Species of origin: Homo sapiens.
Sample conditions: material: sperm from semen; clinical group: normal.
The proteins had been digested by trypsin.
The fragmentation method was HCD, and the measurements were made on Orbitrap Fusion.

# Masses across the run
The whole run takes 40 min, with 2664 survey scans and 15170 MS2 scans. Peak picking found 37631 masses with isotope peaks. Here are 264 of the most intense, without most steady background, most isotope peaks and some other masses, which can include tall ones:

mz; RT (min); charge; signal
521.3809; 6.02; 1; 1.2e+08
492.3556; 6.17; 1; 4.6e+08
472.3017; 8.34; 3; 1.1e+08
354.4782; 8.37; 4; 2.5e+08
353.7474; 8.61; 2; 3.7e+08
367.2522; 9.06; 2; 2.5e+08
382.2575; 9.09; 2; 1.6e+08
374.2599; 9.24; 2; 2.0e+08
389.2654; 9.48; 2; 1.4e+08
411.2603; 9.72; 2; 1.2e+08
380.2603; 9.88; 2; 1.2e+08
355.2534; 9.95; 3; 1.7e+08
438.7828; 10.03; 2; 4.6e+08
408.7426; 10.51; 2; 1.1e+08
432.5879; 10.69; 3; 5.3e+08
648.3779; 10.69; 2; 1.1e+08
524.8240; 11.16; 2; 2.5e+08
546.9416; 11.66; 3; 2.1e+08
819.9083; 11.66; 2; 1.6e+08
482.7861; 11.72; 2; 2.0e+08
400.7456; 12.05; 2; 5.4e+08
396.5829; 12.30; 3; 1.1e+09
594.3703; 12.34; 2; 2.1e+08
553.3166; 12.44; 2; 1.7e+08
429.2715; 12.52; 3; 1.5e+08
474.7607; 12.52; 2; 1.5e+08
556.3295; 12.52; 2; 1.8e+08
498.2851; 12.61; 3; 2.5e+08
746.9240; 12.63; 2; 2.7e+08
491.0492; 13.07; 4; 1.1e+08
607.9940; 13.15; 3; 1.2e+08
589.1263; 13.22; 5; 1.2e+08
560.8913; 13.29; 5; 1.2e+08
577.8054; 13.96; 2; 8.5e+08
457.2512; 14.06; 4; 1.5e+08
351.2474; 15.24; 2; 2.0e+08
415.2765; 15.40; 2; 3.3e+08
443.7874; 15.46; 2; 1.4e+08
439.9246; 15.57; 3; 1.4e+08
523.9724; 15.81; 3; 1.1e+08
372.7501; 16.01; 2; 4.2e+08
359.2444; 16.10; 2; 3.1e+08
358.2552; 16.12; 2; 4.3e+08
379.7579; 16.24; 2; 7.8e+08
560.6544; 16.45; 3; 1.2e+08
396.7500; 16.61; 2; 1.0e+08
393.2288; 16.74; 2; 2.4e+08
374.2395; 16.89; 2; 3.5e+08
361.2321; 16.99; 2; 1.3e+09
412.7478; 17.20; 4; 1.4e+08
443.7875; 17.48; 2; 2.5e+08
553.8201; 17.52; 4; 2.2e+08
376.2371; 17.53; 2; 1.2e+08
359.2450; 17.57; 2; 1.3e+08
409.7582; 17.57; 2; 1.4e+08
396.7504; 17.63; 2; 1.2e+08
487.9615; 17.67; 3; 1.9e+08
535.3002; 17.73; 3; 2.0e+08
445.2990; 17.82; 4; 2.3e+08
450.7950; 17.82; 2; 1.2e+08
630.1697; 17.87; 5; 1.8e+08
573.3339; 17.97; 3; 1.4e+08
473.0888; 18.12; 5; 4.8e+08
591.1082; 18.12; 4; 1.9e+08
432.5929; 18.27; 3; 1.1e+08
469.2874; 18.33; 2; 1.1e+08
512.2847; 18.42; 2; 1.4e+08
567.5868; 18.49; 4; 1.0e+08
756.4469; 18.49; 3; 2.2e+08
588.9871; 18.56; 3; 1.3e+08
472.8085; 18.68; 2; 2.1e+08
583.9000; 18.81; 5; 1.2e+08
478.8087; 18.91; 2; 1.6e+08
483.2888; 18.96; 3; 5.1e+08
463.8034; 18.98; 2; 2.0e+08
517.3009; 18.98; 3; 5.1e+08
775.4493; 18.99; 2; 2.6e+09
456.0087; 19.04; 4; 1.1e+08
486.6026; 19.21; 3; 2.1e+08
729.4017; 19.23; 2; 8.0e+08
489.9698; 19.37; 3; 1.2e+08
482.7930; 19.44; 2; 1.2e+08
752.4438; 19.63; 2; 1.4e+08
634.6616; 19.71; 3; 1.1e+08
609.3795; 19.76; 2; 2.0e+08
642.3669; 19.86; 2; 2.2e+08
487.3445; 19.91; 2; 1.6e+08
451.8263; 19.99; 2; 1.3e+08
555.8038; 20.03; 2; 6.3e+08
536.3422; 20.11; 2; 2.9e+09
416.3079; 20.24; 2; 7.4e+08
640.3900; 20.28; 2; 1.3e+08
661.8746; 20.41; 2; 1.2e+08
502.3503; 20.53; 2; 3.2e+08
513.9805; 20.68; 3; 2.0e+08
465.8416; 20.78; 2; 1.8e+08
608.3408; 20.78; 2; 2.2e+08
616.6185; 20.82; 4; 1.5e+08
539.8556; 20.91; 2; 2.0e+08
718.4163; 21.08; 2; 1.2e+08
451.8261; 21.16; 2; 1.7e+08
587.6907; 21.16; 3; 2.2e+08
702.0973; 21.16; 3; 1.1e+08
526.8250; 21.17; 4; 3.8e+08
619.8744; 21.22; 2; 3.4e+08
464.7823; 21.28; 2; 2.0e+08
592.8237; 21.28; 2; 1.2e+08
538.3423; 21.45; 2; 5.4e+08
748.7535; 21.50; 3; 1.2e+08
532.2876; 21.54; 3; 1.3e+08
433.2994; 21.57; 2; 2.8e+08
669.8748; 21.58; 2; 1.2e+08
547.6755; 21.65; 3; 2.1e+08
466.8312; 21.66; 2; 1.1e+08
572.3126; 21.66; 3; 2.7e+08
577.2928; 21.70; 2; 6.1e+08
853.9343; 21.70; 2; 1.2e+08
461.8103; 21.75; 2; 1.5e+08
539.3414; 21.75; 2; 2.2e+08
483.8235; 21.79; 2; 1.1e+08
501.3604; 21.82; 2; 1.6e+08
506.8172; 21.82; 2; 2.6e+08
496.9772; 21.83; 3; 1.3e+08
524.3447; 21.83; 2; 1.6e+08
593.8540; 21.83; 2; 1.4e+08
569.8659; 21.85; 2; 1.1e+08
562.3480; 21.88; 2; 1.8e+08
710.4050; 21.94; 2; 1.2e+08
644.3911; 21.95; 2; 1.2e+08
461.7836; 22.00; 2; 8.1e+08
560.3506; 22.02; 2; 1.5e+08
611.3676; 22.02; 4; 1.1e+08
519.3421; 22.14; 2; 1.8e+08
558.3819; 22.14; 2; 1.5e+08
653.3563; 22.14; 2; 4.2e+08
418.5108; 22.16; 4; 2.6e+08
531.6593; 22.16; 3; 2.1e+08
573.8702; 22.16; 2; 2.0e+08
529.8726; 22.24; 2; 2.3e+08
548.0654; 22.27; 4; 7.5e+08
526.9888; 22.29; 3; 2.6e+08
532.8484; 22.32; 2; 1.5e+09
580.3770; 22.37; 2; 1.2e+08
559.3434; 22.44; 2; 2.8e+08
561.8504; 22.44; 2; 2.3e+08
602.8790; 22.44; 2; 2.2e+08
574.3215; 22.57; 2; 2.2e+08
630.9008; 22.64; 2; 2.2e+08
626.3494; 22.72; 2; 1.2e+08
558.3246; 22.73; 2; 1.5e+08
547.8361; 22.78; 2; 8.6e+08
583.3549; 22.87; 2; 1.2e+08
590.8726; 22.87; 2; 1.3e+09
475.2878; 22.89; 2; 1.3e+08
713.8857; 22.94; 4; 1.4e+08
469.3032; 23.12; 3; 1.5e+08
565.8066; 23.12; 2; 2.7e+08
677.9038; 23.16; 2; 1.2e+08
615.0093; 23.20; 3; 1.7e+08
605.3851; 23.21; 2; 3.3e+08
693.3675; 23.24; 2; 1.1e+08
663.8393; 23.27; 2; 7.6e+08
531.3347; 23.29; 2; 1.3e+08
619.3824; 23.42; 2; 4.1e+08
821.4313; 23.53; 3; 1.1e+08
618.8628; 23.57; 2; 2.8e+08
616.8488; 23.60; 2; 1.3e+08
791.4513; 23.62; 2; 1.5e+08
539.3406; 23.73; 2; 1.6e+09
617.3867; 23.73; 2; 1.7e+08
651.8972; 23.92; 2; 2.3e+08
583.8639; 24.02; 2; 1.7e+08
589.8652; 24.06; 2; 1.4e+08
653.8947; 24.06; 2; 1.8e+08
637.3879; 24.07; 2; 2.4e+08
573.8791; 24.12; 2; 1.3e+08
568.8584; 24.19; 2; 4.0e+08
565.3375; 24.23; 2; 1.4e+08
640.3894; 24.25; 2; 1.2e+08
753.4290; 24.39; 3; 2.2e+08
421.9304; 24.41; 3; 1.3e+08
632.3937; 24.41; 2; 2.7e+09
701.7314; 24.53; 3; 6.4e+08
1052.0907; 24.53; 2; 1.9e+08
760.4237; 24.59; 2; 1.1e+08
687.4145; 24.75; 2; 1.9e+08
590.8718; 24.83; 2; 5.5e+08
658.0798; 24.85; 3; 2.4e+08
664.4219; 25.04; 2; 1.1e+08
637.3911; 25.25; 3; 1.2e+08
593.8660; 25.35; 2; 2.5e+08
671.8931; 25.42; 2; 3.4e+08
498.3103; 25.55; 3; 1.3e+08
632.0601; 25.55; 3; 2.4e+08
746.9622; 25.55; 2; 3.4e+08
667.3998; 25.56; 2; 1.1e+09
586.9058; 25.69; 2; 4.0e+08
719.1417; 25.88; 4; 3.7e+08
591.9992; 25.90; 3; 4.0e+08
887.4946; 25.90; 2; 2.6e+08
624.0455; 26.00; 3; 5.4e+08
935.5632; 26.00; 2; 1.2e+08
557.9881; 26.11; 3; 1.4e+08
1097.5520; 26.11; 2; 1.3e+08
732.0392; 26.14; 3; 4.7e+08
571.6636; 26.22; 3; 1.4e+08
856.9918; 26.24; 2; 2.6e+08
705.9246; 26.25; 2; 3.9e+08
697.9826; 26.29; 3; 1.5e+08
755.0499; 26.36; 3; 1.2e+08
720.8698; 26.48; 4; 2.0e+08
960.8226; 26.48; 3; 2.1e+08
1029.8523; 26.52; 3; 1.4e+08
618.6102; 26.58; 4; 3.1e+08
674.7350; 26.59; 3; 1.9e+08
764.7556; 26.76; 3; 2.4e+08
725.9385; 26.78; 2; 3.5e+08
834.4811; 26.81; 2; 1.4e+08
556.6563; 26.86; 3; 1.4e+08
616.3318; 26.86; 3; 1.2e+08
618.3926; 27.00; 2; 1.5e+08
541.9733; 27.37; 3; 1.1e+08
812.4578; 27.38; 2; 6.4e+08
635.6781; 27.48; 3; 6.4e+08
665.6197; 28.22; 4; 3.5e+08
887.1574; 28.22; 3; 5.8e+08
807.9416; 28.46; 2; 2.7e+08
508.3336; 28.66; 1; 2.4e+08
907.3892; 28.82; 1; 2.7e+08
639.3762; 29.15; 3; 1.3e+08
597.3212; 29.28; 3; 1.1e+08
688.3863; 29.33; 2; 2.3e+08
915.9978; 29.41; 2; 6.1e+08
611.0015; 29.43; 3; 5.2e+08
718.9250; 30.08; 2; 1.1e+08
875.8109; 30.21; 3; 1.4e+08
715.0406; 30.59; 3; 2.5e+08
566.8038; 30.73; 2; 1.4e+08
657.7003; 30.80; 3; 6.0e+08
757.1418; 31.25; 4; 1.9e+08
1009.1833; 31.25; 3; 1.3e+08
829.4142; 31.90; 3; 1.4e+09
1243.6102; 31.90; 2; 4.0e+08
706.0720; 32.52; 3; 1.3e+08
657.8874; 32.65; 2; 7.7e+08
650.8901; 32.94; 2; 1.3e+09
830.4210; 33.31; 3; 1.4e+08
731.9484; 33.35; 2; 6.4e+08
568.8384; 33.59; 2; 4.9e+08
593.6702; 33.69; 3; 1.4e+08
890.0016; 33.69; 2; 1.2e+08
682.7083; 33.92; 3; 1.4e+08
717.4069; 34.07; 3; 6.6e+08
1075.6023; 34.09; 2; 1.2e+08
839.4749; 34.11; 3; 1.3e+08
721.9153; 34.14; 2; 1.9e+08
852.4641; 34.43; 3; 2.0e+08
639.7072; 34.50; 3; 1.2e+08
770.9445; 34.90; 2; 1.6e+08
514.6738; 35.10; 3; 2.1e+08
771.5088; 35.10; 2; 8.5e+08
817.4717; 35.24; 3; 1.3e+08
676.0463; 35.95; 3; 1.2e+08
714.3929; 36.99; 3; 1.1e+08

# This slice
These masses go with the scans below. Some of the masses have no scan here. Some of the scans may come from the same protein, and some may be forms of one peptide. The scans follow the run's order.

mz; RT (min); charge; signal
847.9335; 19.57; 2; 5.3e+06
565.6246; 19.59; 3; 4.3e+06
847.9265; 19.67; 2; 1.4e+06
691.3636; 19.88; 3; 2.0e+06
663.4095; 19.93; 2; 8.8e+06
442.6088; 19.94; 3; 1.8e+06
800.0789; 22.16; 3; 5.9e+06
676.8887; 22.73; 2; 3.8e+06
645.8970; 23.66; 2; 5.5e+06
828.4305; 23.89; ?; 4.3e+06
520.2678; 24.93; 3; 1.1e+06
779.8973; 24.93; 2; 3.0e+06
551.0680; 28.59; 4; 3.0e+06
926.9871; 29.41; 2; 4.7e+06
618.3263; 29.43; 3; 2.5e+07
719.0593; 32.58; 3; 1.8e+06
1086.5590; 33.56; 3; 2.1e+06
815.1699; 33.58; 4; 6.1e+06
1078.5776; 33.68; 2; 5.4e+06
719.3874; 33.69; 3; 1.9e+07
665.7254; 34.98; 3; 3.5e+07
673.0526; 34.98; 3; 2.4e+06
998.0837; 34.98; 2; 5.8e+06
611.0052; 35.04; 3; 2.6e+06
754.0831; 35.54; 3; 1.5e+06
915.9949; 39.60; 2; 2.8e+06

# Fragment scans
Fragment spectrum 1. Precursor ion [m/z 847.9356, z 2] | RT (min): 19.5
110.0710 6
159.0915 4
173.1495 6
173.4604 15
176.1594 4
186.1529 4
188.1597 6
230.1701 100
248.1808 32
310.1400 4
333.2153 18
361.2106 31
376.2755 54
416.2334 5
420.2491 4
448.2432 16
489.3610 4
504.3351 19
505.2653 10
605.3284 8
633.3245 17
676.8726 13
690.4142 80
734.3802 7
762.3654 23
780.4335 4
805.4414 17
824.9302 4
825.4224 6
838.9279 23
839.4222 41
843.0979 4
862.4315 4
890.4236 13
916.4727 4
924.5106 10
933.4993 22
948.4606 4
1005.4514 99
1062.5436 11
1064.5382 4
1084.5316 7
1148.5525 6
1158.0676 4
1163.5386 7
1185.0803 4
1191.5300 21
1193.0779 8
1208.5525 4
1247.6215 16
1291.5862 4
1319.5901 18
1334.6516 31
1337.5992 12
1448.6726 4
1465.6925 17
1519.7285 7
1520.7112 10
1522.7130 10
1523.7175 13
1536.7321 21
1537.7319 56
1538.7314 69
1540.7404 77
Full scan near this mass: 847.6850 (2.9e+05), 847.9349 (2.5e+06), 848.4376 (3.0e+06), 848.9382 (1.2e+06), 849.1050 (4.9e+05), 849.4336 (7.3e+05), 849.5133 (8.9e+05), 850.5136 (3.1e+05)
ID: (tmt)-MSGQEQDWQK(tmt)
Confidence: 99%
Interpreted peaks: 230.1701 is cleaved tag | 1005.4514 is b7 | 690.4142 is y3 | 376.2755 is y1 | 839.4222 is p-17^2 | 1334.6516 is y9 | 361.2106 is b1 | 838.9279 is p-18^2 | 762.3654 is b5 | 933.4993 is y5 | 1191.5300 is b8 | 504.3351 is y2 | 1319.5901 is b9 | 333.2153 is a1 | 633.3245 is b4 | 805.4414 is y4 | 448.2432 is b2 | 1247.6215 is y8 | 890.4236 is b6 | 1062.5436 is y6 | 505.2653 is b3 | 605.3284 is a4 | 1163.5386 is a8 | 420.2491 is a2 | 1291.5862 is a9 | 916.4727 is y5-17 | 862.4315 is a6 | 159.0915 is Imm-W

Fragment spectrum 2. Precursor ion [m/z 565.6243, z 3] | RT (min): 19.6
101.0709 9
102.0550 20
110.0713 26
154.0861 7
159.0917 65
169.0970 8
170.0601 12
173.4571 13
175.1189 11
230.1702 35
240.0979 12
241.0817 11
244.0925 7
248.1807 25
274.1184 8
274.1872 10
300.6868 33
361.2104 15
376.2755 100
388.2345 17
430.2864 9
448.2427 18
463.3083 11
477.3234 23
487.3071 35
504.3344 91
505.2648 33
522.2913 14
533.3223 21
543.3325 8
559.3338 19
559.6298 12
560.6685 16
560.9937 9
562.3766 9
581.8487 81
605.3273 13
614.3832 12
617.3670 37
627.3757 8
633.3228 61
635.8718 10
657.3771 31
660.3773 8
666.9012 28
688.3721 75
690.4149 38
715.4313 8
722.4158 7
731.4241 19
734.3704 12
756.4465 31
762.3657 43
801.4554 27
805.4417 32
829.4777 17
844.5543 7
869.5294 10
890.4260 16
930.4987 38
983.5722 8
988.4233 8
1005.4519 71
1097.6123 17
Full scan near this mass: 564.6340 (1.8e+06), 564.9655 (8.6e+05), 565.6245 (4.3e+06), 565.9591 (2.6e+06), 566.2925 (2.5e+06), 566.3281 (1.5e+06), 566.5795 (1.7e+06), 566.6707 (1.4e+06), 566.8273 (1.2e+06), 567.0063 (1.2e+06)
The same neutral mass as scan 1, at another charge and at about the same time. The peaks in common include that scan's b4, b5, b6, b7, y1, y2, y3 and y4.
ID: (tmt)-MSGQEQDWQK(tmt)
Confidence: 99%
Interpreted peaks: 376.2755 is y1 | 504.3344 is y2 | 1005.4519 is b7 | 159.0917 is Imm-W | 633.3228 is b4 | 762.3657 is b5 | 690.4149 is y3 | 487.3071 is y2-17 | 230.1702 is cleaved tag | 505.2648 is b3 | 805.4417 is y4 | 102.0550 is Imm-E | 448.2427 is b2 | 890.4260 is b6 | 361.2104 is b1 | 605.3273 is a4 | 734.3704 is a5 | 101.0709 is Imm-Q | 988.4233 is b7-17 | 244.0925 is int QD

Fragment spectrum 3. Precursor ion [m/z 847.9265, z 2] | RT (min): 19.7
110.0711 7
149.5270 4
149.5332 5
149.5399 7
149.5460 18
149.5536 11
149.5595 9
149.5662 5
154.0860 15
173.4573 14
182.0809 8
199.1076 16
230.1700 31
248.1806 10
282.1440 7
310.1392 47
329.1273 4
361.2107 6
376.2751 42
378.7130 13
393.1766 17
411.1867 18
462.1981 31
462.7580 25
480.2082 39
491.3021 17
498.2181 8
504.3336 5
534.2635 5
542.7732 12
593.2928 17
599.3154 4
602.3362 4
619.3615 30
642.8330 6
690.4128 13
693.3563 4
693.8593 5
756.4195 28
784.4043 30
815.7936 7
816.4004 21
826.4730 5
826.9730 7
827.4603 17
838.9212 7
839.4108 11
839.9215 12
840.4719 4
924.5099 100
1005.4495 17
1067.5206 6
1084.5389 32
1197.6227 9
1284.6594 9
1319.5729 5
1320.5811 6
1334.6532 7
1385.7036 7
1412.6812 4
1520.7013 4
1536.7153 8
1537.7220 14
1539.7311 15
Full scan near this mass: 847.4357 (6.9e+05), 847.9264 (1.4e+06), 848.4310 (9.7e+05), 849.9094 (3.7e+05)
The same neutral mass as scan 2, at another charge and at about the same time. Recurring here: scan 2's b1, b7, y1, y2 and y3.
ID: (tmt)-MSGQEQDWQK(tmt)
Confidence: 90%
Interpreted peaks: 376.2751 is y1 | 230.1700 is cleaved tag | 1005.4495 is b7 | 690.4128 is y3 | 839.4108 is p-17^2 | 1334.6532 is y9 | 838.9212 is p-18^2 | 361.2107 is b1 | 504.3336 is y2

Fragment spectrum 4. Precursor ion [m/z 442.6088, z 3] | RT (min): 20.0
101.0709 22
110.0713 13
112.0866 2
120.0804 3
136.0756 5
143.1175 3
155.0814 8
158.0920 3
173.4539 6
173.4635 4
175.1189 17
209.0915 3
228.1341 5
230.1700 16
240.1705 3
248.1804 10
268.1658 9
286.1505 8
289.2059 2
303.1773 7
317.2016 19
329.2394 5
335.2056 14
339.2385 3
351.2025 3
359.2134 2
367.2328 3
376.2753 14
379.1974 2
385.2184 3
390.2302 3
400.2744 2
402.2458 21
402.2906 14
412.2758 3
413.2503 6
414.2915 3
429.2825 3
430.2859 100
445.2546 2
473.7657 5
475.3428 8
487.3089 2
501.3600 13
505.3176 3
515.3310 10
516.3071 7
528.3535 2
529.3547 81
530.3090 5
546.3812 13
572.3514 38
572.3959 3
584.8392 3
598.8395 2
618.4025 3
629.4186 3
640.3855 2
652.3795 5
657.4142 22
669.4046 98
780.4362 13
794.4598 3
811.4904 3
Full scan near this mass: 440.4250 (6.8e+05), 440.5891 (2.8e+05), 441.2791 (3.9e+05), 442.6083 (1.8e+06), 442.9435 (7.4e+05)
ID: (tmt)-SLVQPGIVQR
Confidence: 99%
Interpreted peaks: 430.2859 is b2 | 669.4046 is y6 | 529.3547 is b3 | 572.3514 is y5 | 101.0709 is Imm-Q | 657.4142 is b4 | 402.2458 is y3 | 317.2016 is b1 | 175.1189 is y1 | 230.1700 is cleaved tag | 402.2906 is a2 | 335.2056 is y6^2 | 780.4362 is y7-17 | 501.3600 is a3 | 515.3310 is y4 | 268.1658 is int PGI | 155.0814 is int PG | 286.1505 is y2-17 | 303.1773 is y2 | 652.3795 is y6-17 | 228.1341 is int VQ | 158.0920 is y1-17 | 794.4598 is b6-17 | 367.2328 is int PGIV | 629.4186 is a4 | 412.2758 is b2-18 | 385.2184 is y3-17 | 811.4904 is b6 | 289.2059 is a1 | 112.0866 is Imm-R-17 | 640.3855 is b4-17

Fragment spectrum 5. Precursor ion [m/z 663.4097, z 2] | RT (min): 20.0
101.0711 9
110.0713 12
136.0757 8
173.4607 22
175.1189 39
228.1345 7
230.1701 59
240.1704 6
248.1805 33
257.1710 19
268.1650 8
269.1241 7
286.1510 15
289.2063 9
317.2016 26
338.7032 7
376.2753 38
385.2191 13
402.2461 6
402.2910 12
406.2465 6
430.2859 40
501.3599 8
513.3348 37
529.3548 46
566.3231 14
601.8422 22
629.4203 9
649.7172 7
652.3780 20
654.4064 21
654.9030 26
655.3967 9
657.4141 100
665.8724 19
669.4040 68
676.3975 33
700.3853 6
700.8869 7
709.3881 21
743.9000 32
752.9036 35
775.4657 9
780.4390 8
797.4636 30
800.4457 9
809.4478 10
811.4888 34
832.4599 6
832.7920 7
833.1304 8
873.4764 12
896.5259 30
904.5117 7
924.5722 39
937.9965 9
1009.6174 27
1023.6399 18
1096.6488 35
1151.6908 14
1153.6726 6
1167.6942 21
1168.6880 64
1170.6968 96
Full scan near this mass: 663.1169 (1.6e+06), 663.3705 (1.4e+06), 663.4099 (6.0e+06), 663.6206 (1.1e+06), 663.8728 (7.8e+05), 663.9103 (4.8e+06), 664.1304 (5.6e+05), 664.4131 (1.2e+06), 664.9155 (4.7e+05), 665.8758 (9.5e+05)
Same neutral mass as scan 4, in a different charge state and at about the same time. The peaks in common include that scan's b1, b2, b3, b4, b6, y1, y3 and y6.
ID: (tmt)-SLVQPGIVQR
Confidence: 99%
Interpreted peaks: 657.4141 is b4 | 669.4040 is y6 | 230.1701 is cleaved tag | 529.3548 is b3 | 430.2859 is b2 | 924.5722 is b7 | 175.1189 is y1 | 811.4888 is b6 | 896.5259 is y8 | 797.4636 is y7 | 1009.6174 is y9 | 654.9030 is p-18^2 M+1 | 317.2016 is b1 | 654.4064 is p-18^2 | 652.3780 is y6-17 | 1023.6399 is b8 | 286.1510 is y2-17 | 1151.6908 is b9 | 385.2191 is y3-17 | 402.2910 is a2 | 289.2063 is a1 | 629.4203 is a4 | 101.0711 is Imm-Q | 268.1650 is int PGI | 780.4390 is y7-17 | 501.3599 is a3 | 228.1345 is int VQ | 402.2461 is y3

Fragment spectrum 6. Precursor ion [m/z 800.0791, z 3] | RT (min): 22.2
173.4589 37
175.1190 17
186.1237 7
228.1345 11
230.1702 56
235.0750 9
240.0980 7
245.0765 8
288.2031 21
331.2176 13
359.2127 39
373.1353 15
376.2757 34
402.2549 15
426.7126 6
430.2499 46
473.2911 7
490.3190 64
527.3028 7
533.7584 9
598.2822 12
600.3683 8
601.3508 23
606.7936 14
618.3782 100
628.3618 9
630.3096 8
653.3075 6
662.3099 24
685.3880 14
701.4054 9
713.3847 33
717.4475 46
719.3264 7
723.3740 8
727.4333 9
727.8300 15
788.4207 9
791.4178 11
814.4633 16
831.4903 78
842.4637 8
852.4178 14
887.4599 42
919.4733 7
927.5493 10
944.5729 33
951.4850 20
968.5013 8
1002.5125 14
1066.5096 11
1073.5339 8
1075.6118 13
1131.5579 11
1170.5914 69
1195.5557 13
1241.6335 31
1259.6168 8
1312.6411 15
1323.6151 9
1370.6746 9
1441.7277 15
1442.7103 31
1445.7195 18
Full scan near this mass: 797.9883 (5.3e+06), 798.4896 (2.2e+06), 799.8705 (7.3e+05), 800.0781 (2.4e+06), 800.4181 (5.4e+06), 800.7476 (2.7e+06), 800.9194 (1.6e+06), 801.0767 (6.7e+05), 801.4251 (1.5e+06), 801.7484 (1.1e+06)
ID: M(ox)SMK(tmt)EVDEQMLNVQNK(tmt)
Confidence: 95%
Runners-up: MSM(ox)K(tmt)EVDEQMLNVQNK(tmt), probability 5%
Same sequence; the site is what is uncertain.
Interpreted peaks, taking the likeliest candidate: 618.3782 is y3 | 831.4903 is y5 | 490.3190 is y2 | 230.1702 is cleaved tag | 717.4475 is y4 | 376.2757 is y1 | 944.5729 is y6 | 662.3099 is b9^2 | 601.3508 is y3-17 | 951.4850 is b6 | 814.4633 is y5-17 | 373.1353 is int DEQ | 727.8300 is b10^2 | 1002.5125 is b7-64 | 852.4178 is b5 | 1195.5557 is b8 | 1075.6118 is y7 | 598.2822 is b8^2 | 1131.5579 is b8-64 | 228.1345 is int LN | 1066.5096 is b7 | 927.5493 is y6-17 | 1323.6151 is b9 | 533.7584 is b7^2 | 788.4207 is b5-64 | 235.0750 is b2 | 701.4054 is int K(tmt)EVD | 1259.6168 is b9-64 | 600.3683 is y3-18 | 723.3740 is b4 | 245.0765 is int DE | 473.2911 is y2-17 | 426.7126 is b5^2 | 653.3075 is b9-18^2

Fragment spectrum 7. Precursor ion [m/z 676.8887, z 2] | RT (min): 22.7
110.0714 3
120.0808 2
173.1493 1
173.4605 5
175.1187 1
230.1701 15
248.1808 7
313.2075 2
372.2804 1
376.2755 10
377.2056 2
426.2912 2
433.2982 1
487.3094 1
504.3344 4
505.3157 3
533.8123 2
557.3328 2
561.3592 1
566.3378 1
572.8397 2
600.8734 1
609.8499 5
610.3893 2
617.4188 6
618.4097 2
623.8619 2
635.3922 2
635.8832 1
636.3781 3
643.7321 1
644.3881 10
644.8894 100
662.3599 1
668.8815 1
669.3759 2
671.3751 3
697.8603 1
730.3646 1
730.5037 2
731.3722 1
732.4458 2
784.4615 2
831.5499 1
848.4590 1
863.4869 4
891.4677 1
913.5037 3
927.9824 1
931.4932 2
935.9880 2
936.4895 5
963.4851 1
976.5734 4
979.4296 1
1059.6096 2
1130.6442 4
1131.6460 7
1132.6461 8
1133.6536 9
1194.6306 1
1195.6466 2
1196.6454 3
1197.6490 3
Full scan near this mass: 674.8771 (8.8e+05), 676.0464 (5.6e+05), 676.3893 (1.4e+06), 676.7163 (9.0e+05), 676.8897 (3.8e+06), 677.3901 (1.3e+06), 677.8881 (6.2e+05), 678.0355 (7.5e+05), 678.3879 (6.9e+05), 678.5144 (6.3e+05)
ID: (tmt)-M(ox)LMNIEK(tmt)
Confidence: 90%
Interpreted peaks: 644.8894 is p-64^2 | 230.1701 is cleaved tag | 376.2755 is y1 | 863.4869 is y5 | 976.5734 is y6 | 671.3751 is b4-64 | 505.3157 is y2 | 913.5037 is b6-64 | 377.2056 is b1 | 732.4458 is y4 | 618.4097 is y3 | 557.3328 is b3-64 | 784.4615 is b5-64 | 426.2912 is b2-64 | 487.3094 is y2-18 | 848.4590 is b5

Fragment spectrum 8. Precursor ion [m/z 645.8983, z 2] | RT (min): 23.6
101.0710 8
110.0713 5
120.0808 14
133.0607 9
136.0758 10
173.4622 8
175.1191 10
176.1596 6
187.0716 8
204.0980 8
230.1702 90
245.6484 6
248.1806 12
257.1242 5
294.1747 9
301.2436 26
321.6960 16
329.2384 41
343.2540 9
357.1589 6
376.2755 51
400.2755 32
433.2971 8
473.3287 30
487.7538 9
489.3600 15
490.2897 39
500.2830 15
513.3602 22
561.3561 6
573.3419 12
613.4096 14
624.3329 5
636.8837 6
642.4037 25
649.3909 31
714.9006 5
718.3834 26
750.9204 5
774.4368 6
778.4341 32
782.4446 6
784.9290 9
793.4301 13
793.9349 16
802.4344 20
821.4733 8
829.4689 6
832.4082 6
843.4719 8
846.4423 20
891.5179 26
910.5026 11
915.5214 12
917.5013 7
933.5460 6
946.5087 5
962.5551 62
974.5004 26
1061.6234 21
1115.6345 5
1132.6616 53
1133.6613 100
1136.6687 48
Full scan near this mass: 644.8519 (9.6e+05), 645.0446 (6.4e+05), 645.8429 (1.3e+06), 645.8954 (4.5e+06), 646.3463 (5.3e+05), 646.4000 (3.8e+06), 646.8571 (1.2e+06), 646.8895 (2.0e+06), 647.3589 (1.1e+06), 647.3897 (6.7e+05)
ID: (tmt)-VALEC(cam)IK(tmt)
Confidence: 99%
Interpreted peaks: 230.1702 is cleaved tag | 962.5551 is y6 | 376.2755 is y1 | 329.2384 is b1 | 778.4341 is y4 | 400.2755 is b2 | 649.3909 is y3 | 301.2436 is a1 | 891.5179 is y5 | 642.4037 is b4 | 513.3602 is b3 | 802.4344 is b5 | 489.3600 is y2 | 915.5214 is b6 | 774.4368 is a5

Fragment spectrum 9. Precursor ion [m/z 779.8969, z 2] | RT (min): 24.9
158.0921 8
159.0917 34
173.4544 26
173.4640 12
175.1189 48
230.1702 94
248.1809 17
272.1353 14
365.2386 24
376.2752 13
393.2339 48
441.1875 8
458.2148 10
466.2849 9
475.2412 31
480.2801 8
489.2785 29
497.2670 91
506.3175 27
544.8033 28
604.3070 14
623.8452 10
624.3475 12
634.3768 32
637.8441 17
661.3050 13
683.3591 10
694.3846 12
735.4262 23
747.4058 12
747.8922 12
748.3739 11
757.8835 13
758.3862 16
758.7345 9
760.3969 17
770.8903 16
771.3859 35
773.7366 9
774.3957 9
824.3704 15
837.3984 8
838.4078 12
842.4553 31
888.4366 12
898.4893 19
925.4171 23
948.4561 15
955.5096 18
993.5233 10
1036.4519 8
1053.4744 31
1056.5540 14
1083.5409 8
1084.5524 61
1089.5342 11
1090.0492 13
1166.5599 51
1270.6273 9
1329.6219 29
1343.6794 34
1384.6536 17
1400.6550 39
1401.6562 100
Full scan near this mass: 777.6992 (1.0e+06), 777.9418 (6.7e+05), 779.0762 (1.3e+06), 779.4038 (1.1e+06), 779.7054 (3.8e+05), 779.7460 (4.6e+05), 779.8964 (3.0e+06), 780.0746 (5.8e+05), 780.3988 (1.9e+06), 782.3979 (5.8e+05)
ID: (tmt)-YLQTYGEWNR
Confidence: 99%
Interpreted peaks: 230.1702 is cleaved tag | 1084.5524 is b7 | 1166.5599 is y9 | 393.2339 is b1 | 175.1189 is y1 | 771.3859 is p-17^2 | 159.0917 is Imm-W | 634.3768 is b3 | 1053.4744 is y8 | 475.2412 is y3 | 506.3175 is b2 | 365.2386 is a1 | 925.4171 is y7 | 735.4262 is b4 | 898.4893 is b5 | 955.5096 is b6 | 770.8903 is p-18^2 | 824.3704 is y6 | 1056.5540 is a7 | 272.1353 is y2-17 | 661.3050 is y5 | 458.2148 is y3-17 | 1270.6273 is b8 | 158.0921 is y1-17 | 1036.4519 is y8-17

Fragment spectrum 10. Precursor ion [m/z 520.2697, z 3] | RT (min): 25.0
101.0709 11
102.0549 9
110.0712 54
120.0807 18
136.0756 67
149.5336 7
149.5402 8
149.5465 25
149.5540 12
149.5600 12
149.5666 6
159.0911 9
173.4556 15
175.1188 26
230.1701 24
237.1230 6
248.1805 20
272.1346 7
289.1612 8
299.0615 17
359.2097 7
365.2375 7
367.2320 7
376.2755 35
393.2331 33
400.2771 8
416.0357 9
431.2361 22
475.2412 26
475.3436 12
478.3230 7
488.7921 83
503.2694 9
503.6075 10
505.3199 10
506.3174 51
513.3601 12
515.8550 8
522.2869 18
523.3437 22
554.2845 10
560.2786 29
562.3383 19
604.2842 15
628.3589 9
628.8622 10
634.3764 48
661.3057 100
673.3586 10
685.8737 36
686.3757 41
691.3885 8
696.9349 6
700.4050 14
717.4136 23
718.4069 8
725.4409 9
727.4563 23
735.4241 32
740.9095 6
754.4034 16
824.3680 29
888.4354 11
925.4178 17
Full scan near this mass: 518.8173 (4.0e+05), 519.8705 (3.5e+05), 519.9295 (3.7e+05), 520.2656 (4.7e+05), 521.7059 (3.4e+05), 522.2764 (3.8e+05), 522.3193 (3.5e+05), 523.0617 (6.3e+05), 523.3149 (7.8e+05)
The same neutral mass as scan 9, at another charge and at about the same time. Shared peaks include scan 9's b2, b3, b4, y1, y3, y5, y6 and y7.
ID: (tmt)-YLQTYGEWNR
Confidence: 99%
Interpreted peaks: 661.3057 is y5 | 136.0756 is Imm-Y | 506.3174 is b2 | 634.3764 is b3 | 393.2331 is b1 | 735.4241 is b4 | 824.3680 is y6 | 175.1188 is y1 | 475.2412 is y3 | 230.1701 is cleaved tag | 717.4136 is b4-18 | 925.4178 is y7 | 604.2842 is y4 | 101.0709 is Imm-Q | 102.0549 is Imm-E | 159.0911 is Imm-W | 289.1612 is y2 | 478.3230 is a2 | 272.1346 is y2-17 | 365.2375 is a1

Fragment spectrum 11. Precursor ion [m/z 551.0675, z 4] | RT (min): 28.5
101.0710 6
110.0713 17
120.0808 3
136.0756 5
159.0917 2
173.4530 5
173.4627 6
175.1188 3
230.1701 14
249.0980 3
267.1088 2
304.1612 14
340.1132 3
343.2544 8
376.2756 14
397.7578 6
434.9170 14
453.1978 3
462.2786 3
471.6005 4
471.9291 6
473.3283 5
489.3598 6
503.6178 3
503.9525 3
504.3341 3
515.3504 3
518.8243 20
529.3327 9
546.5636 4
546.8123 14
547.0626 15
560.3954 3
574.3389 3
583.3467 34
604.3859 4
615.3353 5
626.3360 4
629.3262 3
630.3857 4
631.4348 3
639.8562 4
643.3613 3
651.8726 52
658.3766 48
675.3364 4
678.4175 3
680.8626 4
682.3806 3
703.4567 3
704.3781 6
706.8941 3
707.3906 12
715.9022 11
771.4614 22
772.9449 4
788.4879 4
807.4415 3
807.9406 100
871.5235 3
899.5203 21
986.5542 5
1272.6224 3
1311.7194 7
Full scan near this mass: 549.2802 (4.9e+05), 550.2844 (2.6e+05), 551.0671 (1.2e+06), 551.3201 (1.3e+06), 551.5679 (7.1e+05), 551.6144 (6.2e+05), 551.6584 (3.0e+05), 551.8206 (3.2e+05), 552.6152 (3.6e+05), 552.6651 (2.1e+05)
ID: (tmt)-LWELQHEIEVYRK(tmt)
Confidence: 99%
Interpreted peaks: 651.8726 is y8^2 | 658.3766 is b3 | 583.3467 is y7^2 | 771.4614 is b4 | 899.5203 is b5 | 518.8243 is y6^2 | 110.0713 is Imm-H | 547.0626 is p-17^4 M+1 | 376.2756 is y1 | 230.1701 is cleaved tag | 434.9170 is y8^3 | 546.8123 is p-17^4 | 707.3906 is y9-17^2 | 715.9022 is y9^2 | 529.3327 is b2 | 343.2544 is b1 | 397.7578 is y4^2 | 704.3781 is b9^2 | 101.0710 is Imm-Q | 136.0756 is Imm-Y | 639.8562 is b8^2 | 546.5636 is p-18^4 | 630.3857 is a3 | 462.2786 is y5^2 | 871.5235 is a5 | 643.3613 is y8-17^2 | 678.4175 is y3-17 | 706.8941 is y9-18^2 | 574.3389 is y7-18^2 | 515.3504 is y2-17 | 249.0980 is int HE-18 | 267.1088 is int HE | 159.0917 is Imm-W

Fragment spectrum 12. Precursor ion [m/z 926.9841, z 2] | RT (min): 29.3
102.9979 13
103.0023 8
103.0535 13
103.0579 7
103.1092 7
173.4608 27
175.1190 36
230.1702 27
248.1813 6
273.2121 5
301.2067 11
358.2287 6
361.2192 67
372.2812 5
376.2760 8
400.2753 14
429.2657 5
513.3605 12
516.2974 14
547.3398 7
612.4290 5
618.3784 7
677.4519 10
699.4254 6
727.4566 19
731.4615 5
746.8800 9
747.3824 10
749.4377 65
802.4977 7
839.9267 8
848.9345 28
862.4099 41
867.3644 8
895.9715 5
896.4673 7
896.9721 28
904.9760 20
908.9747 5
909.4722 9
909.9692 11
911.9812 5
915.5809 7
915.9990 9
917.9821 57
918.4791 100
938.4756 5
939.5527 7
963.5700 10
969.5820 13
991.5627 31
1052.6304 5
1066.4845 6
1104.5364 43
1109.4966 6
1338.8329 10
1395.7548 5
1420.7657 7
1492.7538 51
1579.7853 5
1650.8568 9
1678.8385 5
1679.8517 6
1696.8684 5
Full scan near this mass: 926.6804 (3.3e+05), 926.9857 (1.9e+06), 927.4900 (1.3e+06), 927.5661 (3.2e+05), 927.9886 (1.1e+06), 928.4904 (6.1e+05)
ID: (tmt)-AVLVDLEPGTMDSVR with a sodium ion in place of a proton (+21.982 Da); the site is not settled
Confidence: 90%
Interpreted peaks: 918.4791 is p-17^2 | 361.2192 is y3 | 749.4377 is b5 | 917.9821 is p-18^2 | 1492.7538 is b12 | 1104.5364 is y10 | 862.4099 is y8 | 175.1190 is y1 | 991.5627 is b7 | 230.1702 is cleaved tag | 400.2753 is b2 | 513.3605 is b3 | 301.2067 is b1 | 963.5700 is a7 | 273.2121 is a1 | 612.4290 is b4 | 372.2812 is a2 | 1579.7853 is b13

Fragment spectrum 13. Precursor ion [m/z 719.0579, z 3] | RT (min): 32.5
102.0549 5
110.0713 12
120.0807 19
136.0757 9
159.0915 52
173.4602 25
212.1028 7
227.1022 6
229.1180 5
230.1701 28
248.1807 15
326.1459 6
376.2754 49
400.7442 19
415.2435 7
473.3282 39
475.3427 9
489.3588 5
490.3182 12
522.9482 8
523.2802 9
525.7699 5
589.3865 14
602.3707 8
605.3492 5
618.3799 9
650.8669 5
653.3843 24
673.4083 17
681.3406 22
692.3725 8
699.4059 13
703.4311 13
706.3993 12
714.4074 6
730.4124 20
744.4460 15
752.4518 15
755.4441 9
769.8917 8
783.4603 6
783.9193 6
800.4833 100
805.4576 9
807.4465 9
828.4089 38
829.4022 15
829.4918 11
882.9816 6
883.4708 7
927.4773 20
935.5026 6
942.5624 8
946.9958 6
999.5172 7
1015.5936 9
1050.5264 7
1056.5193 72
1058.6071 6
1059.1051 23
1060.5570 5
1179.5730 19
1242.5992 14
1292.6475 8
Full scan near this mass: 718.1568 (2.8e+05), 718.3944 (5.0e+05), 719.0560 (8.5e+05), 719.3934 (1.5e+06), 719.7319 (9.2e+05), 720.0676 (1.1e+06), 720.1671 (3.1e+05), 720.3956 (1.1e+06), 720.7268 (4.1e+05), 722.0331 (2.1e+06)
ID: (tmt)-NSSYFVEWIPNNVK(tmt)
Confidence: 99%
Interpreted peaks: 800.4833 is y5 | 1056.5193 is b7 | 159.0915 is Imm-W | 376.2754 is y1 | 828.4089 is b5 | 230.1701 is cleaved tag | 681.3406 is b4 | 927.4773 is b6 | 400.7442 is y5^2 | 120.0807 is Imm-F | 1242.5992 is b8 | 589.3865 is y3 | 703.4311 is y4 | 475.3427 is y2 | 136.0757 is Imm-Y | 212.1028 is int PN | 326.1459 is int PNN | 783.4603 is y5-17 | 229.1180 is int VE | 102.0549 is Imm-E

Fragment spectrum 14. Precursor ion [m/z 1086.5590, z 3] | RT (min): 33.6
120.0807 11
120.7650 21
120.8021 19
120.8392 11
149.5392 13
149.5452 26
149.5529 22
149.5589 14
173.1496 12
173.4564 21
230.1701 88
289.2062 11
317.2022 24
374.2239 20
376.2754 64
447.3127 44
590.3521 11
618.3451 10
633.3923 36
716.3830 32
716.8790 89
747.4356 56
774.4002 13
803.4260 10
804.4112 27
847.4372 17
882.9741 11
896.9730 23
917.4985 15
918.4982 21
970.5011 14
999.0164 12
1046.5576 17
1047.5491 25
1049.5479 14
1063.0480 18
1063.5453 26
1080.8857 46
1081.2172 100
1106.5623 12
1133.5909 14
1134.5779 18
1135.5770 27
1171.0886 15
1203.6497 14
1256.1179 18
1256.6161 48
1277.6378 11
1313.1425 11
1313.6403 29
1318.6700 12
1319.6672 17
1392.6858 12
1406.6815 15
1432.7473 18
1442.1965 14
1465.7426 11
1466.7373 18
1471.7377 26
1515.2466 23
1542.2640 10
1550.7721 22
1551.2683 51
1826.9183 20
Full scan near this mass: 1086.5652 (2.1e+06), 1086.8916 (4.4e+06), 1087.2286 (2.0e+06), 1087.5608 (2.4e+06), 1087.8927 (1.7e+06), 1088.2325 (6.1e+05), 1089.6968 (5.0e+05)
ID: (tmt)-SGPFGQ(deam)IFRPDNFVFGQSGAGNNWAK(tmt)
Confidence: 95%
Interpreted peaks: 1081.2172 is p-17^3 M+1 | 716.8790 is b11^2 | 230.1701 is cleaved tag | 376.2754 is y1 | 747.4356 is y4 | 1256.6161 is b22^2 M+1 | 1080.8857 is p-17^3 | 447.3127 is y2 | 633.3923 is y3 | 1313.6403 is b23^2 M+1 | 804.4112 is b6 | 1063.5453 is b17^2 M+1 | 317.2022 is b1 | 896.9730 is b14^2 | 918.4982 is y6 | 374.2239 is b2 | 1432.7473 is b11 | 1256.1179 is b22^2 | 1063.0480 is b17^2 | 1466.7373 is y12 M+1 | 1319.6672 is y11 M+1 | 847.4372 is b13^2 | 1046.5576 is y8 | 917.4985 is b7 | 1171.0886 is y19^2 | 1133.5909 is y9 | 970.5011 is b15^2 | 1203.6497 is b9-17 | 774.4002 is y13-17^2 | 1318.6700 is y11 | 999.0164 is b16^2 | 1106.5623 is b18^2 | 590.3521 is a4 | 120.0807 is Imm-F | 1465.7426 is y12 | 1313.1425 is b23^2 | 289.2062 is a1 | 618.3451 is b4

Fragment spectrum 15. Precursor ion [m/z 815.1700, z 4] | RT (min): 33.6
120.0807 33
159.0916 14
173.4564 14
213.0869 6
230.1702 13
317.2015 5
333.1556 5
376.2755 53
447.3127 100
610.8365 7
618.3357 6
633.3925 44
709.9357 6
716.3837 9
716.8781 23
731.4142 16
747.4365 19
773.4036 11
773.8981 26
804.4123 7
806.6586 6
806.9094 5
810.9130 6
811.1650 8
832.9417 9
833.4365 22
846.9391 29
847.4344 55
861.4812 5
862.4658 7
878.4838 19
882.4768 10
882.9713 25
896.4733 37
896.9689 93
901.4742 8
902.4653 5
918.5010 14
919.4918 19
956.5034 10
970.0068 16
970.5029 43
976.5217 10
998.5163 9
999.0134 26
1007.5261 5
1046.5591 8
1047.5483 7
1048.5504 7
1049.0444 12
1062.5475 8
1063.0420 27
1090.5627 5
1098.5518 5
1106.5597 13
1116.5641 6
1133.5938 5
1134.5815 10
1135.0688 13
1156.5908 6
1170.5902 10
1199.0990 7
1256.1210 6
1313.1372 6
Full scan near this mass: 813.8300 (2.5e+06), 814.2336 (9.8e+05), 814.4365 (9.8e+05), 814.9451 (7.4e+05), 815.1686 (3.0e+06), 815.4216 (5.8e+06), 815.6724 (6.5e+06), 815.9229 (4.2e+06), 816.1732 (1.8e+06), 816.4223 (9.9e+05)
The same neutral mass as scan 14, in a different charge state and at about the same time. Shared peaks include scan 14's b23^2, y1, y2, y3, y4, y6, y8 and y9.
ID: (tmt)-SGPFGQ(deam)IFRPDNFVFGQSGAGNNWAK(tmt)
Confidence: 95%
Interpreted peaks: 447.3127 is y2 | 896.9689 is b14^2 | 847.4344 is b13^2 | 376.2755 is y1 | 633.3925 is y3 | 970.5029 is b15^2 | 120.0807 is Imm-F | 1063.0420 is b17^2 | 773.8981 is b12^2 | 999.0134 is b16^2 | 716.8781 is b11^2 | 747.4365 is y4 | 159.0916 is Imm-W | 918.5010 is y6 | 1106.5597 is b18^2 | 1135.0688 is b19^2 | 230.1702 is cleaved tag | 1170.5902 is b20^2 | 901.4742 is y6-17 | 811.1650 is p-17^4 M+1 | 1046.5591 is y8 | 1199.0990 is b21^2 | 610.8365 is b9^2 | 804.4123 is b6 | 1256.1210 is b22^2 | 1313.1372 is b23^2 | 810.9130 is p-17^4 | 213.0869 is int PD | 1116.5641 is y9-17 | 317.2015 is b1 | 1133.5938 is y9 | 861.4812 is y5 | 333.1556 is int FGQ

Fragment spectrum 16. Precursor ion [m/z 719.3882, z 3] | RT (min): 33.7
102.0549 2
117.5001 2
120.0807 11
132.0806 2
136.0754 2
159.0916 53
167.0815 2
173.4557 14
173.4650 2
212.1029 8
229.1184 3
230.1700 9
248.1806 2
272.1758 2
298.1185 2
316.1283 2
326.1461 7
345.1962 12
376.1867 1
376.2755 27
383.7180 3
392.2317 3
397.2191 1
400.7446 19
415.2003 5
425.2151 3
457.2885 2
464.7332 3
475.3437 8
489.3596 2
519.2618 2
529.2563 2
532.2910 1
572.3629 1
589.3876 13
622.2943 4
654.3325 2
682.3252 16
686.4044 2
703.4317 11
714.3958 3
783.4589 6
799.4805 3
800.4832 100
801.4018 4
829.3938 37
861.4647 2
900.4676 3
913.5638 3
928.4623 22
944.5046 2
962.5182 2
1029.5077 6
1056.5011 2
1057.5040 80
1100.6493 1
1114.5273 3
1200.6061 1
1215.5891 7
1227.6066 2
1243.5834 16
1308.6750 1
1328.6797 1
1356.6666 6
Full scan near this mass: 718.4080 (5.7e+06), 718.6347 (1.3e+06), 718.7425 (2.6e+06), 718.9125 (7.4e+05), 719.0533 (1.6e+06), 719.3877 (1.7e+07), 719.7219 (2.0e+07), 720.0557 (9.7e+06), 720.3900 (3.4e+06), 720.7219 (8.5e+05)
Compared with scan 13, this peptide measures about 0.99 Da heavier. Shared peaks include scan 13's y1, y2, y3, y4, y5 and y5^2. Moved by the same mass: scan 13's b4 to 682.3252, b5 to 829.3938, b6 to 928.4623, b7 to 1057.5040, b8 to 1243.5834.
ID: (tmt)-N(deam)SSYFVEWIPNNVK(tmt)
Confidence: 99%
Interpreted peaks: 800.4832 is y5 | 1057.5040 is b7 | 159.0916 is Imm-W | 829.3938 is b5 | 376.2755 is y1 | 928.4623 is b6 | 400.7446 is y5^2 | 1243.5834 is b8 | 682.3252 is b4 | 589.3876 is y3 | 345.1962 is b1 | 120.0807 is Imm-F | 703.4317 is y4 | 230.1700 is cleaved tag | 212.1029 is int PN | 475.3437 is y2 | 326.1461 is int PNN | 1215.5891 is a8 | 783.4589 is y5-17 | 1356.6666 is b9 | 1029.5077 is a7 | 415.2003 is b2-17 | 801.4018 is a5 | 913.5638 is y6 | 392.2317 is y5-17^2 | 229.1184 is int VE | 425.2151 is int PNNV | 900.4676 is a6 | 686.4044 is y4-17 | 519.2618 is b3 | 298.1185 is int EW-18 | 654.3325 is a4 | 102.0549 is Imm-E | 136.0754 is Imm-Y | 316.1283 is int EW | 457.2885 is y6^2 | 1328.6797 is a9 | 376.1867 is int FVE | 572.3629 is y3-17

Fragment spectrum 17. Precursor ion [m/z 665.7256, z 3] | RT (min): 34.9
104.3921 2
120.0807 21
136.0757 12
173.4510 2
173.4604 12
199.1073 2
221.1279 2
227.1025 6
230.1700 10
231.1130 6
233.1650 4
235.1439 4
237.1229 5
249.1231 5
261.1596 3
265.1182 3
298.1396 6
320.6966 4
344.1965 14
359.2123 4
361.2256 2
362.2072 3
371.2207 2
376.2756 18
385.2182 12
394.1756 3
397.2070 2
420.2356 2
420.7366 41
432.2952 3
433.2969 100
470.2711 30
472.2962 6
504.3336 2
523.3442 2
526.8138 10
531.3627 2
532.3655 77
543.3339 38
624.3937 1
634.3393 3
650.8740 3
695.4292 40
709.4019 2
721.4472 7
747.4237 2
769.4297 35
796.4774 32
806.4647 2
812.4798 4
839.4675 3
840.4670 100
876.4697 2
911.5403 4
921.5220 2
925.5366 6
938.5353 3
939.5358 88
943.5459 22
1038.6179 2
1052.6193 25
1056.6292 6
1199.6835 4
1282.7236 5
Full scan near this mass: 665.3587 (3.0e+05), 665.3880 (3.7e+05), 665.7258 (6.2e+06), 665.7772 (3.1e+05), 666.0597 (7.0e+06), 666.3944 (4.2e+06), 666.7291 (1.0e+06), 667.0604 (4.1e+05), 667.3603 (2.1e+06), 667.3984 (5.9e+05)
ID: (tmt)-ELAPEAVLFTYVGK(tmt)
Confidence: 99%
Interpreted peaks: 433.2969 is y2 | 840.4670 is b6 | 939.5358 is b7 | 532.3655 is y3 | 695.4292 is y4 | 543.3339 is b3 | 769.4297 is b5 | 796.4774 is y5 | 1052.6193 is b8 | 943.5459 is y6 | 120.0807 is Imm-F | 376.2756 is y1 | 344.1965 is int LFT-18 | 136.0757 is Imm-Y | 230.1700 is cleaved tag | 472.2962 is b2 | 925.5366 is y6-18 | 298.1396 is int APE | 1056.6292 is y7 | 227.1025 is int PE | 231.1130 is int FT-18 | 1282.7236 is b10-18 | 237.1229 is int TY-28 | 249.1231 is int FT | 233.1650 is int LF-28 | 1199.6835 is b9 | 911.5403 is a7 | 359.2123 is b1 | 362.2072 is int LFT | 261.1596 is int LF | 265.1182 is int TY | 221.1279 is int FT-28 | 1038.6179 is y7-18 | 921.5220 is b7-18 | 199.1073 is int PE-28 | 397.2070 is int PEAV

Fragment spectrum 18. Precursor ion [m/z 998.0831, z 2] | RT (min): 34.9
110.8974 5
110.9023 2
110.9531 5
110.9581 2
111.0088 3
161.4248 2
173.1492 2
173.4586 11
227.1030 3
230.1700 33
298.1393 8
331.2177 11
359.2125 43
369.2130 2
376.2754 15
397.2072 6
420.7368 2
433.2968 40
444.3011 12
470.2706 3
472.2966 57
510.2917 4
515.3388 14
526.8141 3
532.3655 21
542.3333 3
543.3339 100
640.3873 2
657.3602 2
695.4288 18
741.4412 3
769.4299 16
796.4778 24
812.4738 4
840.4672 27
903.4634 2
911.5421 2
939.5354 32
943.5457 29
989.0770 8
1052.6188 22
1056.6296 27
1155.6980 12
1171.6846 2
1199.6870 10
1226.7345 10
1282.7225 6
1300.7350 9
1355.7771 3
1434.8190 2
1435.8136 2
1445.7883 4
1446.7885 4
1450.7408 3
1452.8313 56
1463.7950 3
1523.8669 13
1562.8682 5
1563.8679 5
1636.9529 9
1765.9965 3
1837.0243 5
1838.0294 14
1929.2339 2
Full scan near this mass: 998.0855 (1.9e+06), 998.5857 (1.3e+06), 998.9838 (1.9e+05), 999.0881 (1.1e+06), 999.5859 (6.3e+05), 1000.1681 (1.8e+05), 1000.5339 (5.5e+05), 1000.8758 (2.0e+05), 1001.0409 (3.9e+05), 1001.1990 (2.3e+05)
The same neutral mass as scan 17, at another charge and at about the same time. Shared peaks include that scan's b9, y1, y2, y3, y4, y5, y6 and y7.
ID: (tmt)-ELAPEAVLFTYVGK(tmt)
Confidence: 99%
Interpreted peaks: 543.3339 is b3 | 472.2966 is b2 | 1452.8313 is y11 | 359.2125 is b1 | 433.2968 is y2 | 230.1700 is cleaved tag | 939.5354 is b7 | 943.5457 is y6 | 1056.6296 is y7 | 840.4672 is b6 | 796.4778 is y5 | 1052.6188 is b8 | 532.3655 is y3 | 695.4288 is y4 | 769.4299 is b5 | 376.2754 is y1 | 515.3388 is a3 | 1523.8669 is y12 | 444.3011 is a2 | 1155.6980 is y8 | 331.2177 is a1 | 1199.6870 is b9 | 1226.7345 is y9 | 1300.7350 is b10 | 1636.9529 is y13 | 298.1393 is int APE | 989.0770 is p-18^2 | 397.2072 is int PEAV | 1282.7225 is b10-18 | 1563.8679 is b12 M+1 | 1562.8682 is b12 | 812.4738 is a6 | 510.2917 is int PEAVL | 1446.7885 is b11-18 M+1 | 1445.7883 is b11-18 | 1463.7950 is b11 | 227.1030 is int PE | 1355.7771 is y10 | 640.3873 is b4 | 657.3602 is int PEAVLF | 1435.8136 is y11-17 | 911.5421 is a7 | 1434.8190 is y11-18 | 1171.6846 is a9

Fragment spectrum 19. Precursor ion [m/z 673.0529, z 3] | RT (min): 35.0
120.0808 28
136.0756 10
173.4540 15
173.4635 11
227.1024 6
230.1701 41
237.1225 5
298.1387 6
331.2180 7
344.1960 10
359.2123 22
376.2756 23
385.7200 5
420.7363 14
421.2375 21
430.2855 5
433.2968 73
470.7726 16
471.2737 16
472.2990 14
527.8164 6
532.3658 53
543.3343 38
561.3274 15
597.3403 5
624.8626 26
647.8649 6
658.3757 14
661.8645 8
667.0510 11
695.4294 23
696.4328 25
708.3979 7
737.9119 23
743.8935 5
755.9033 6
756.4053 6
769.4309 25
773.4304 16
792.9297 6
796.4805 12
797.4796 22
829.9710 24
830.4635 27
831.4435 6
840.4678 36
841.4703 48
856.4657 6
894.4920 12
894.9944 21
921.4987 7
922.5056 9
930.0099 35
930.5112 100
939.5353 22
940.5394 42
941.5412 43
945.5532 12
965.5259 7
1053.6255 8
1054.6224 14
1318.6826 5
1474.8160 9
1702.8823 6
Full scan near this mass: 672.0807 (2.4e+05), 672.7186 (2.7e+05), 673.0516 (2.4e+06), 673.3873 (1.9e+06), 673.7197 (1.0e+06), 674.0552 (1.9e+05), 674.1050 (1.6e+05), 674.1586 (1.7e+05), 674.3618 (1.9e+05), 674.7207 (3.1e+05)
ID: unknown

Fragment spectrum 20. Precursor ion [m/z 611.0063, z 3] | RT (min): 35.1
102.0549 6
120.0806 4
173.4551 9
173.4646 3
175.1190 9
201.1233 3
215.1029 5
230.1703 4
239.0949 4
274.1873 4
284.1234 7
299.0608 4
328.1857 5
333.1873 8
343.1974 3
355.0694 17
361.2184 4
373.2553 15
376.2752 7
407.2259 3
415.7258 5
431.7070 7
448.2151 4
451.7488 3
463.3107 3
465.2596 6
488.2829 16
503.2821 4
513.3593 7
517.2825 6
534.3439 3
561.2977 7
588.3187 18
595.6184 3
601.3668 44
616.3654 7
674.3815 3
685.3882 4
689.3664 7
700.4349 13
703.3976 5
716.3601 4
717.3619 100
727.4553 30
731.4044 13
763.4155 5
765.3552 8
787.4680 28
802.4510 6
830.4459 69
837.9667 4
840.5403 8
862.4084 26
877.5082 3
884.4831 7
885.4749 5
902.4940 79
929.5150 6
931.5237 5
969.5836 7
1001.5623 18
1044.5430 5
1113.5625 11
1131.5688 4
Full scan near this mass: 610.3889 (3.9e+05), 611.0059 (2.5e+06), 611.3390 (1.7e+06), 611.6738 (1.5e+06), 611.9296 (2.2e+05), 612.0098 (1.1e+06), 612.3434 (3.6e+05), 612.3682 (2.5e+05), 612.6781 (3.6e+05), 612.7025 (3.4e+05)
ID: (tmt)-TEGAELVDSVLDVVR
Confidence: 99%
Interpreted peaks: 717.3619 is b5 | 902.4940 is y8 | 830.4459 is b6 | 601.3668 is y5 | 787.4680 is y7 | 588.3187 is b4 | 1001.5623 is y9 | 488.2829 is y4 | 373.2553 is y3 | 700.4349 is y6 | 1113.5625 is b9-18 | 175.1190 is y1 | 689.3664 is a5 | 884.4831 is y8-18 | 517.2825 is b3 | 802.4510 is a6 | 929.5150 is b7 | 102.0549 is Imm-E | 215.1029 is int VD | 1044.5430 is b8 | 328.1857 is int LVD | 885.4749 is y8-17 | 230.1703 is cleaved tag | 1131.5688 is b9 | 274.1873 is y2 | 451.7488 is y8^2

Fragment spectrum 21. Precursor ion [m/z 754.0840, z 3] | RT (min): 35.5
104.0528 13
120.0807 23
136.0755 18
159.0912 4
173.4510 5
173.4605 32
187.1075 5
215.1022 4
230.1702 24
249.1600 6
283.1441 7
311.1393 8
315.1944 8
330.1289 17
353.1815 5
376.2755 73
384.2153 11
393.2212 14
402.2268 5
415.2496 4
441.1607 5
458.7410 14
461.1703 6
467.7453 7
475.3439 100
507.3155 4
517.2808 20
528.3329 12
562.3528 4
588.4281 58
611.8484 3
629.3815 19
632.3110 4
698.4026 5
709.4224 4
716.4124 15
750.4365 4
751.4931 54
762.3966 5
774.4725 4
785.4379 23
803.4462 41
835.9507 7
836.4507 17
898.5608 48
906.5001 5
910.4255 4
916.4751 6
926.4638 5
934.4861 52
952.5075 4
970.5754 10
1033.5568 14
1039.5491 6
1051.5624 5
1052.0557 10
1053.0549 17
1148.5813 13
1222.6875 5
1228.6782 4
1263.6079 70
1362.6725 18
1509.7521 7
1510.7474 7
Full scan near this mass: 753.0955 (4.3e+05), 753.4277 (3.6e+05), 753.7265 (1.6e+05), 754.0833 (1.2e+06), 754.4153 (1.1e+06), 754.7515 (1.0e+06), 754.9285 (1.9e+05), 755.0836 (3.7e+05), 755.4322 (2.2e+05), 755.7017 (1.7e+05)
ID: (tmt)-GQLTSSMVDDVFYIVK(tmt)
Confidence: 99%
Interpreted peaks: 475.3439 is y2 | 376.2755 is y1 | 1263.6079 is b10 | 588.4281 is y3 | 751.4931 is y4 | 934.4861 is b7 | 898.5608 is y5 | 803.4462 is b6 | 230.1702 is cleaved tag | 785.4379 is b6-18 | 120.0807 is Imm-F | 629.3815 is b4 | 136.0755 is Imm-Y | 1362.6725 is b11 | 330.1289 is int VDD | 716.4124 is b5 | 1033.5568 is b8 | 104.0528 is Imm-M | 1148.5813 is b9 | 528.3329 is b3 | 311.1393 is int FY | 283.1441 is int FY-28 | 1510.7474 is b12 M+1 | 1509.7521 is b12 | 461.1703 is int MVDD | 916.4751 is b7-18 | 698.4026 is b5-18 | 187.1075 is int VD-28 | 215.1022 is int VD | 415.2496 is b2

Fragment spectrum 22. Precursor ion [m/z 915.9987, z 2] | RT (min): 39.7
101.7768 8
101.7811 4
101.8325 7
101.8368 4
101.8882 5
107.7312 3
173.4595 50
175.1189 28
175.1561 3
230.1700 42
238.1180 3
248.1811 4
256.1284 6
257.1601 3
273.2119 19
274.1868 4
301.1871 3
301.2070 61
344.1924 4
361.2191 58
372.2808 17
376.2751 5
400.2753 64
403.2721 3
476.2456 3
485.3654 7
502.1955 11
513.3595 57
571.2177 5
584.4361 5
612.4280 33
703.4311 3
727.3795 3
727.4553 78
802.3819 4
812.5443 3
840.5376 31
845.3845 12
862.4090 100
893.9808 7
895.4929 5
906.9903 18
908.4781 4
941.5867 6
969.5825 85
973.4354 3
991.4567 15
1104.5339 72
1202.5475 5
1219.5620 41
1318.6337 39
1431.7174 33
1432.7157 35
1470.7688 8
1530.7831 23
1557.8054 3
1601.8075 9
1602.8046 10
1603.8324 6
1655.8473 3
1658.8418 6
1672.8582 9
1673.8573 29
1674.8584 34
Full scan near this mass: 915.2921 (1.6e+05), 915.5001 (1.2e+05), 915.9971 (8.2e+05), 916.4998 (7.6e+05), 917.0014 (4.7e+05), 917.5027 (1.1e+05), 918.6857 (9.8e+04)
Compared with scan 12, this peptide measures about 21.97 Da lighter. Shared peaks include that scan's b1, b2, b3, b4, y1, y3, y8 and y10. Moved by the same mass: that scan's b5 to 727.4553, b7 to 969.5825, b12 to 1470.7688, b13 to 1557.8054.
ID: (tmt)-AVLVDLEPGTMDSVR
Confidence: 99%
Interpreted peaks: 862.4090 is y8 | 969.5825 is b7 | 727.4553 is b5 | 1104.5339 is y10 | 400.2753 is b2 | 301.2070 is b1 | 361.2191 is y3 | 513.3595 is b3 | 230.1700 is cleaved tag | 1219.5620 is y11 | 1318.6337 is y12 | 1432.7157 is y13 M+1 | 612.4280 is b4 | 1431.7174 is y13 | 840.5376 is b6 | 175.1189 is y1 | 1530.7831 is y14 | 273.2119 is a1 | 906.9903 is p-18^2 | 372.2808 is a2 | 991.4567 is y9 | 845.3845 is y8-17 | 502.1955 is int PGTMD | 1470.7688 is b12 | 485.3654 is a3 | 941.5867 is a7 | 256.1284 is int PGT | 584.4361 is a4 | 344.1924 is y3-17 | 274.1868 is y2 | 257.1601 is y2-17 | 476.2456 is y4 | 812.5443 is a6 | 973.4354 is y9-18 | 1557.8054 is b13 | 238.1180 is int PGT-18

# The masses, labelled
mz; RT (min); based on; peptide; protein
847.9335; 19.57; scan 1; (tmt)-MSGQEQDWQK(tmt); QRICH2
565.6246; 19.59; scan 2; (tmt)-MSGQEQDWQK(tmt); QRICH2
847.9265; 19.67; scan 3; (tmt)-MSGQEQDWQK(tmt); QRICH2
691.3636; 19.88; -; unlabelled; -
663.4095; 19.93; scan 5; (tmt)-SLVQPGIVQR; QRICH2
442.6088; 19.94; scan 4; (tmt)-SLVQPGIVQR; QRICH2
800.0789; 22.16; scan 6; M(ox)SMK(tmt)EVDEQMLNVQNK(tmt) (site uncertain); TUBB4B (or a close relative)
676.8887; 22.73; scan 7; (tmt)-M(ox)LMNIEK(tmt); QRICH2
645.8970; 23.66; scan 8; (tmt)-VALEC(cam)IK(tmt); GBF1
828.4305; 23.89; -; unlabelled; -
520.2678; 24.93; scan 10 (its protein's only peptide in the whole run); (tmt)-YLQTYGEWNR; WDR11 (rests on one peptide)
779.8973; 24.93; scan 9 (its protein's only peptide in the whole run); (tmt)-YLQTYGEWNR; WDR11 (rests on one peptide)
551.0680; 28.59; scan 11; (tmt)-LWELQHEIEVYRK(tmt); FAAH
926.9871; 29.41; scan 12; (tmt)-AVLVDLEPGTMDSVR, carrying a sodium ion in place of a proton (+21.982 Da) at an undetermined site; TUBB4B (or a close relative)
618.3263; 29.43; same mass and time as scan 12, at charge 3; (tmt)-AVLVDLEPGTMDSVR with a sodium ion in place of a proton (+21.982 Da) (unlocalised); TUBB4B (or a close relative)
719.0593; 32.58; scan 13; (tmt)-NSSYFVEWIPNNVK(tmt); TUBB4B (or a close relative)
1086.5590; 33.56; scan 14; (tmt)-SGPFGQ(deam)IFRPDNFVFGQSGAGNNWAK(tmt); TUBB4B (or a close relative)
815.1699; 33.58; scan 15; (tmt)-SGPFGQ(deam)IFRPDNFVFGQSGAGNNWAK(tmt); TUBB4B (or a close relative)
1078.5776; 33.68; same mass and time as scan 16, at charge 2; (tmt)-N(deam)SSYFVEWIPNNVK(tmt); TUBB4B (or a close relative)
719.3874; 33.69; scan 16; (tmt)-N(deam)SSYFVEWIPNNVK(tmt); TUBB4B (or a close relative)
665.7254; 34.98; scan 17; (tmt)-ELAPEAVLFTYVGK(tmt); FAAH
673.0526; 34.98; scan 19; unlabelled; -
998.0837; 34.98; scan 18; (tmt)-ELAPEAVLFTYVGK(tmt); FAAH
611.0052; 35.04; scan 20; (tmt)-TEGAELVDSVLDVVR; TUBB4B (or a close relative)
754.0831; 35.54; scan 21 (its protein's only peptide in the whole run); (tmt)-GQLTSSMVDDVFYIVK(tmt); COG4 (rests on one peptide)
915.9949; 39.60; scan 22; (tmt)-AVLVDLEPGTMDSVR; TUBB4B (or a close relative)

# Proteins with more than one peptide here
- Scans 1, 2, 3, 4, 5 and 7: 3 peptides of Glutamine-rich protein 2 (QRICH2, Q9H0J4). These scans cover residues 624-633, 1355-1364 and 1502-1508 of its 1663 residues.
- Scans 6, 12, 13, 14, 15, 16, 20 and 22: 5 peptides of Tubulin beta-4B chain (TUBB4B, P68371). These scans cover residues 63-103, 107-121 and 321-350 of its 445 residues. Each could also come from a close relative.
- Scans 11, 17 and 18: 2 peptides of Fatty-acid amide hydrolase 1 (FAAH, O00519). These scans cover residues 90-103 and 444-456 of its 579 residues.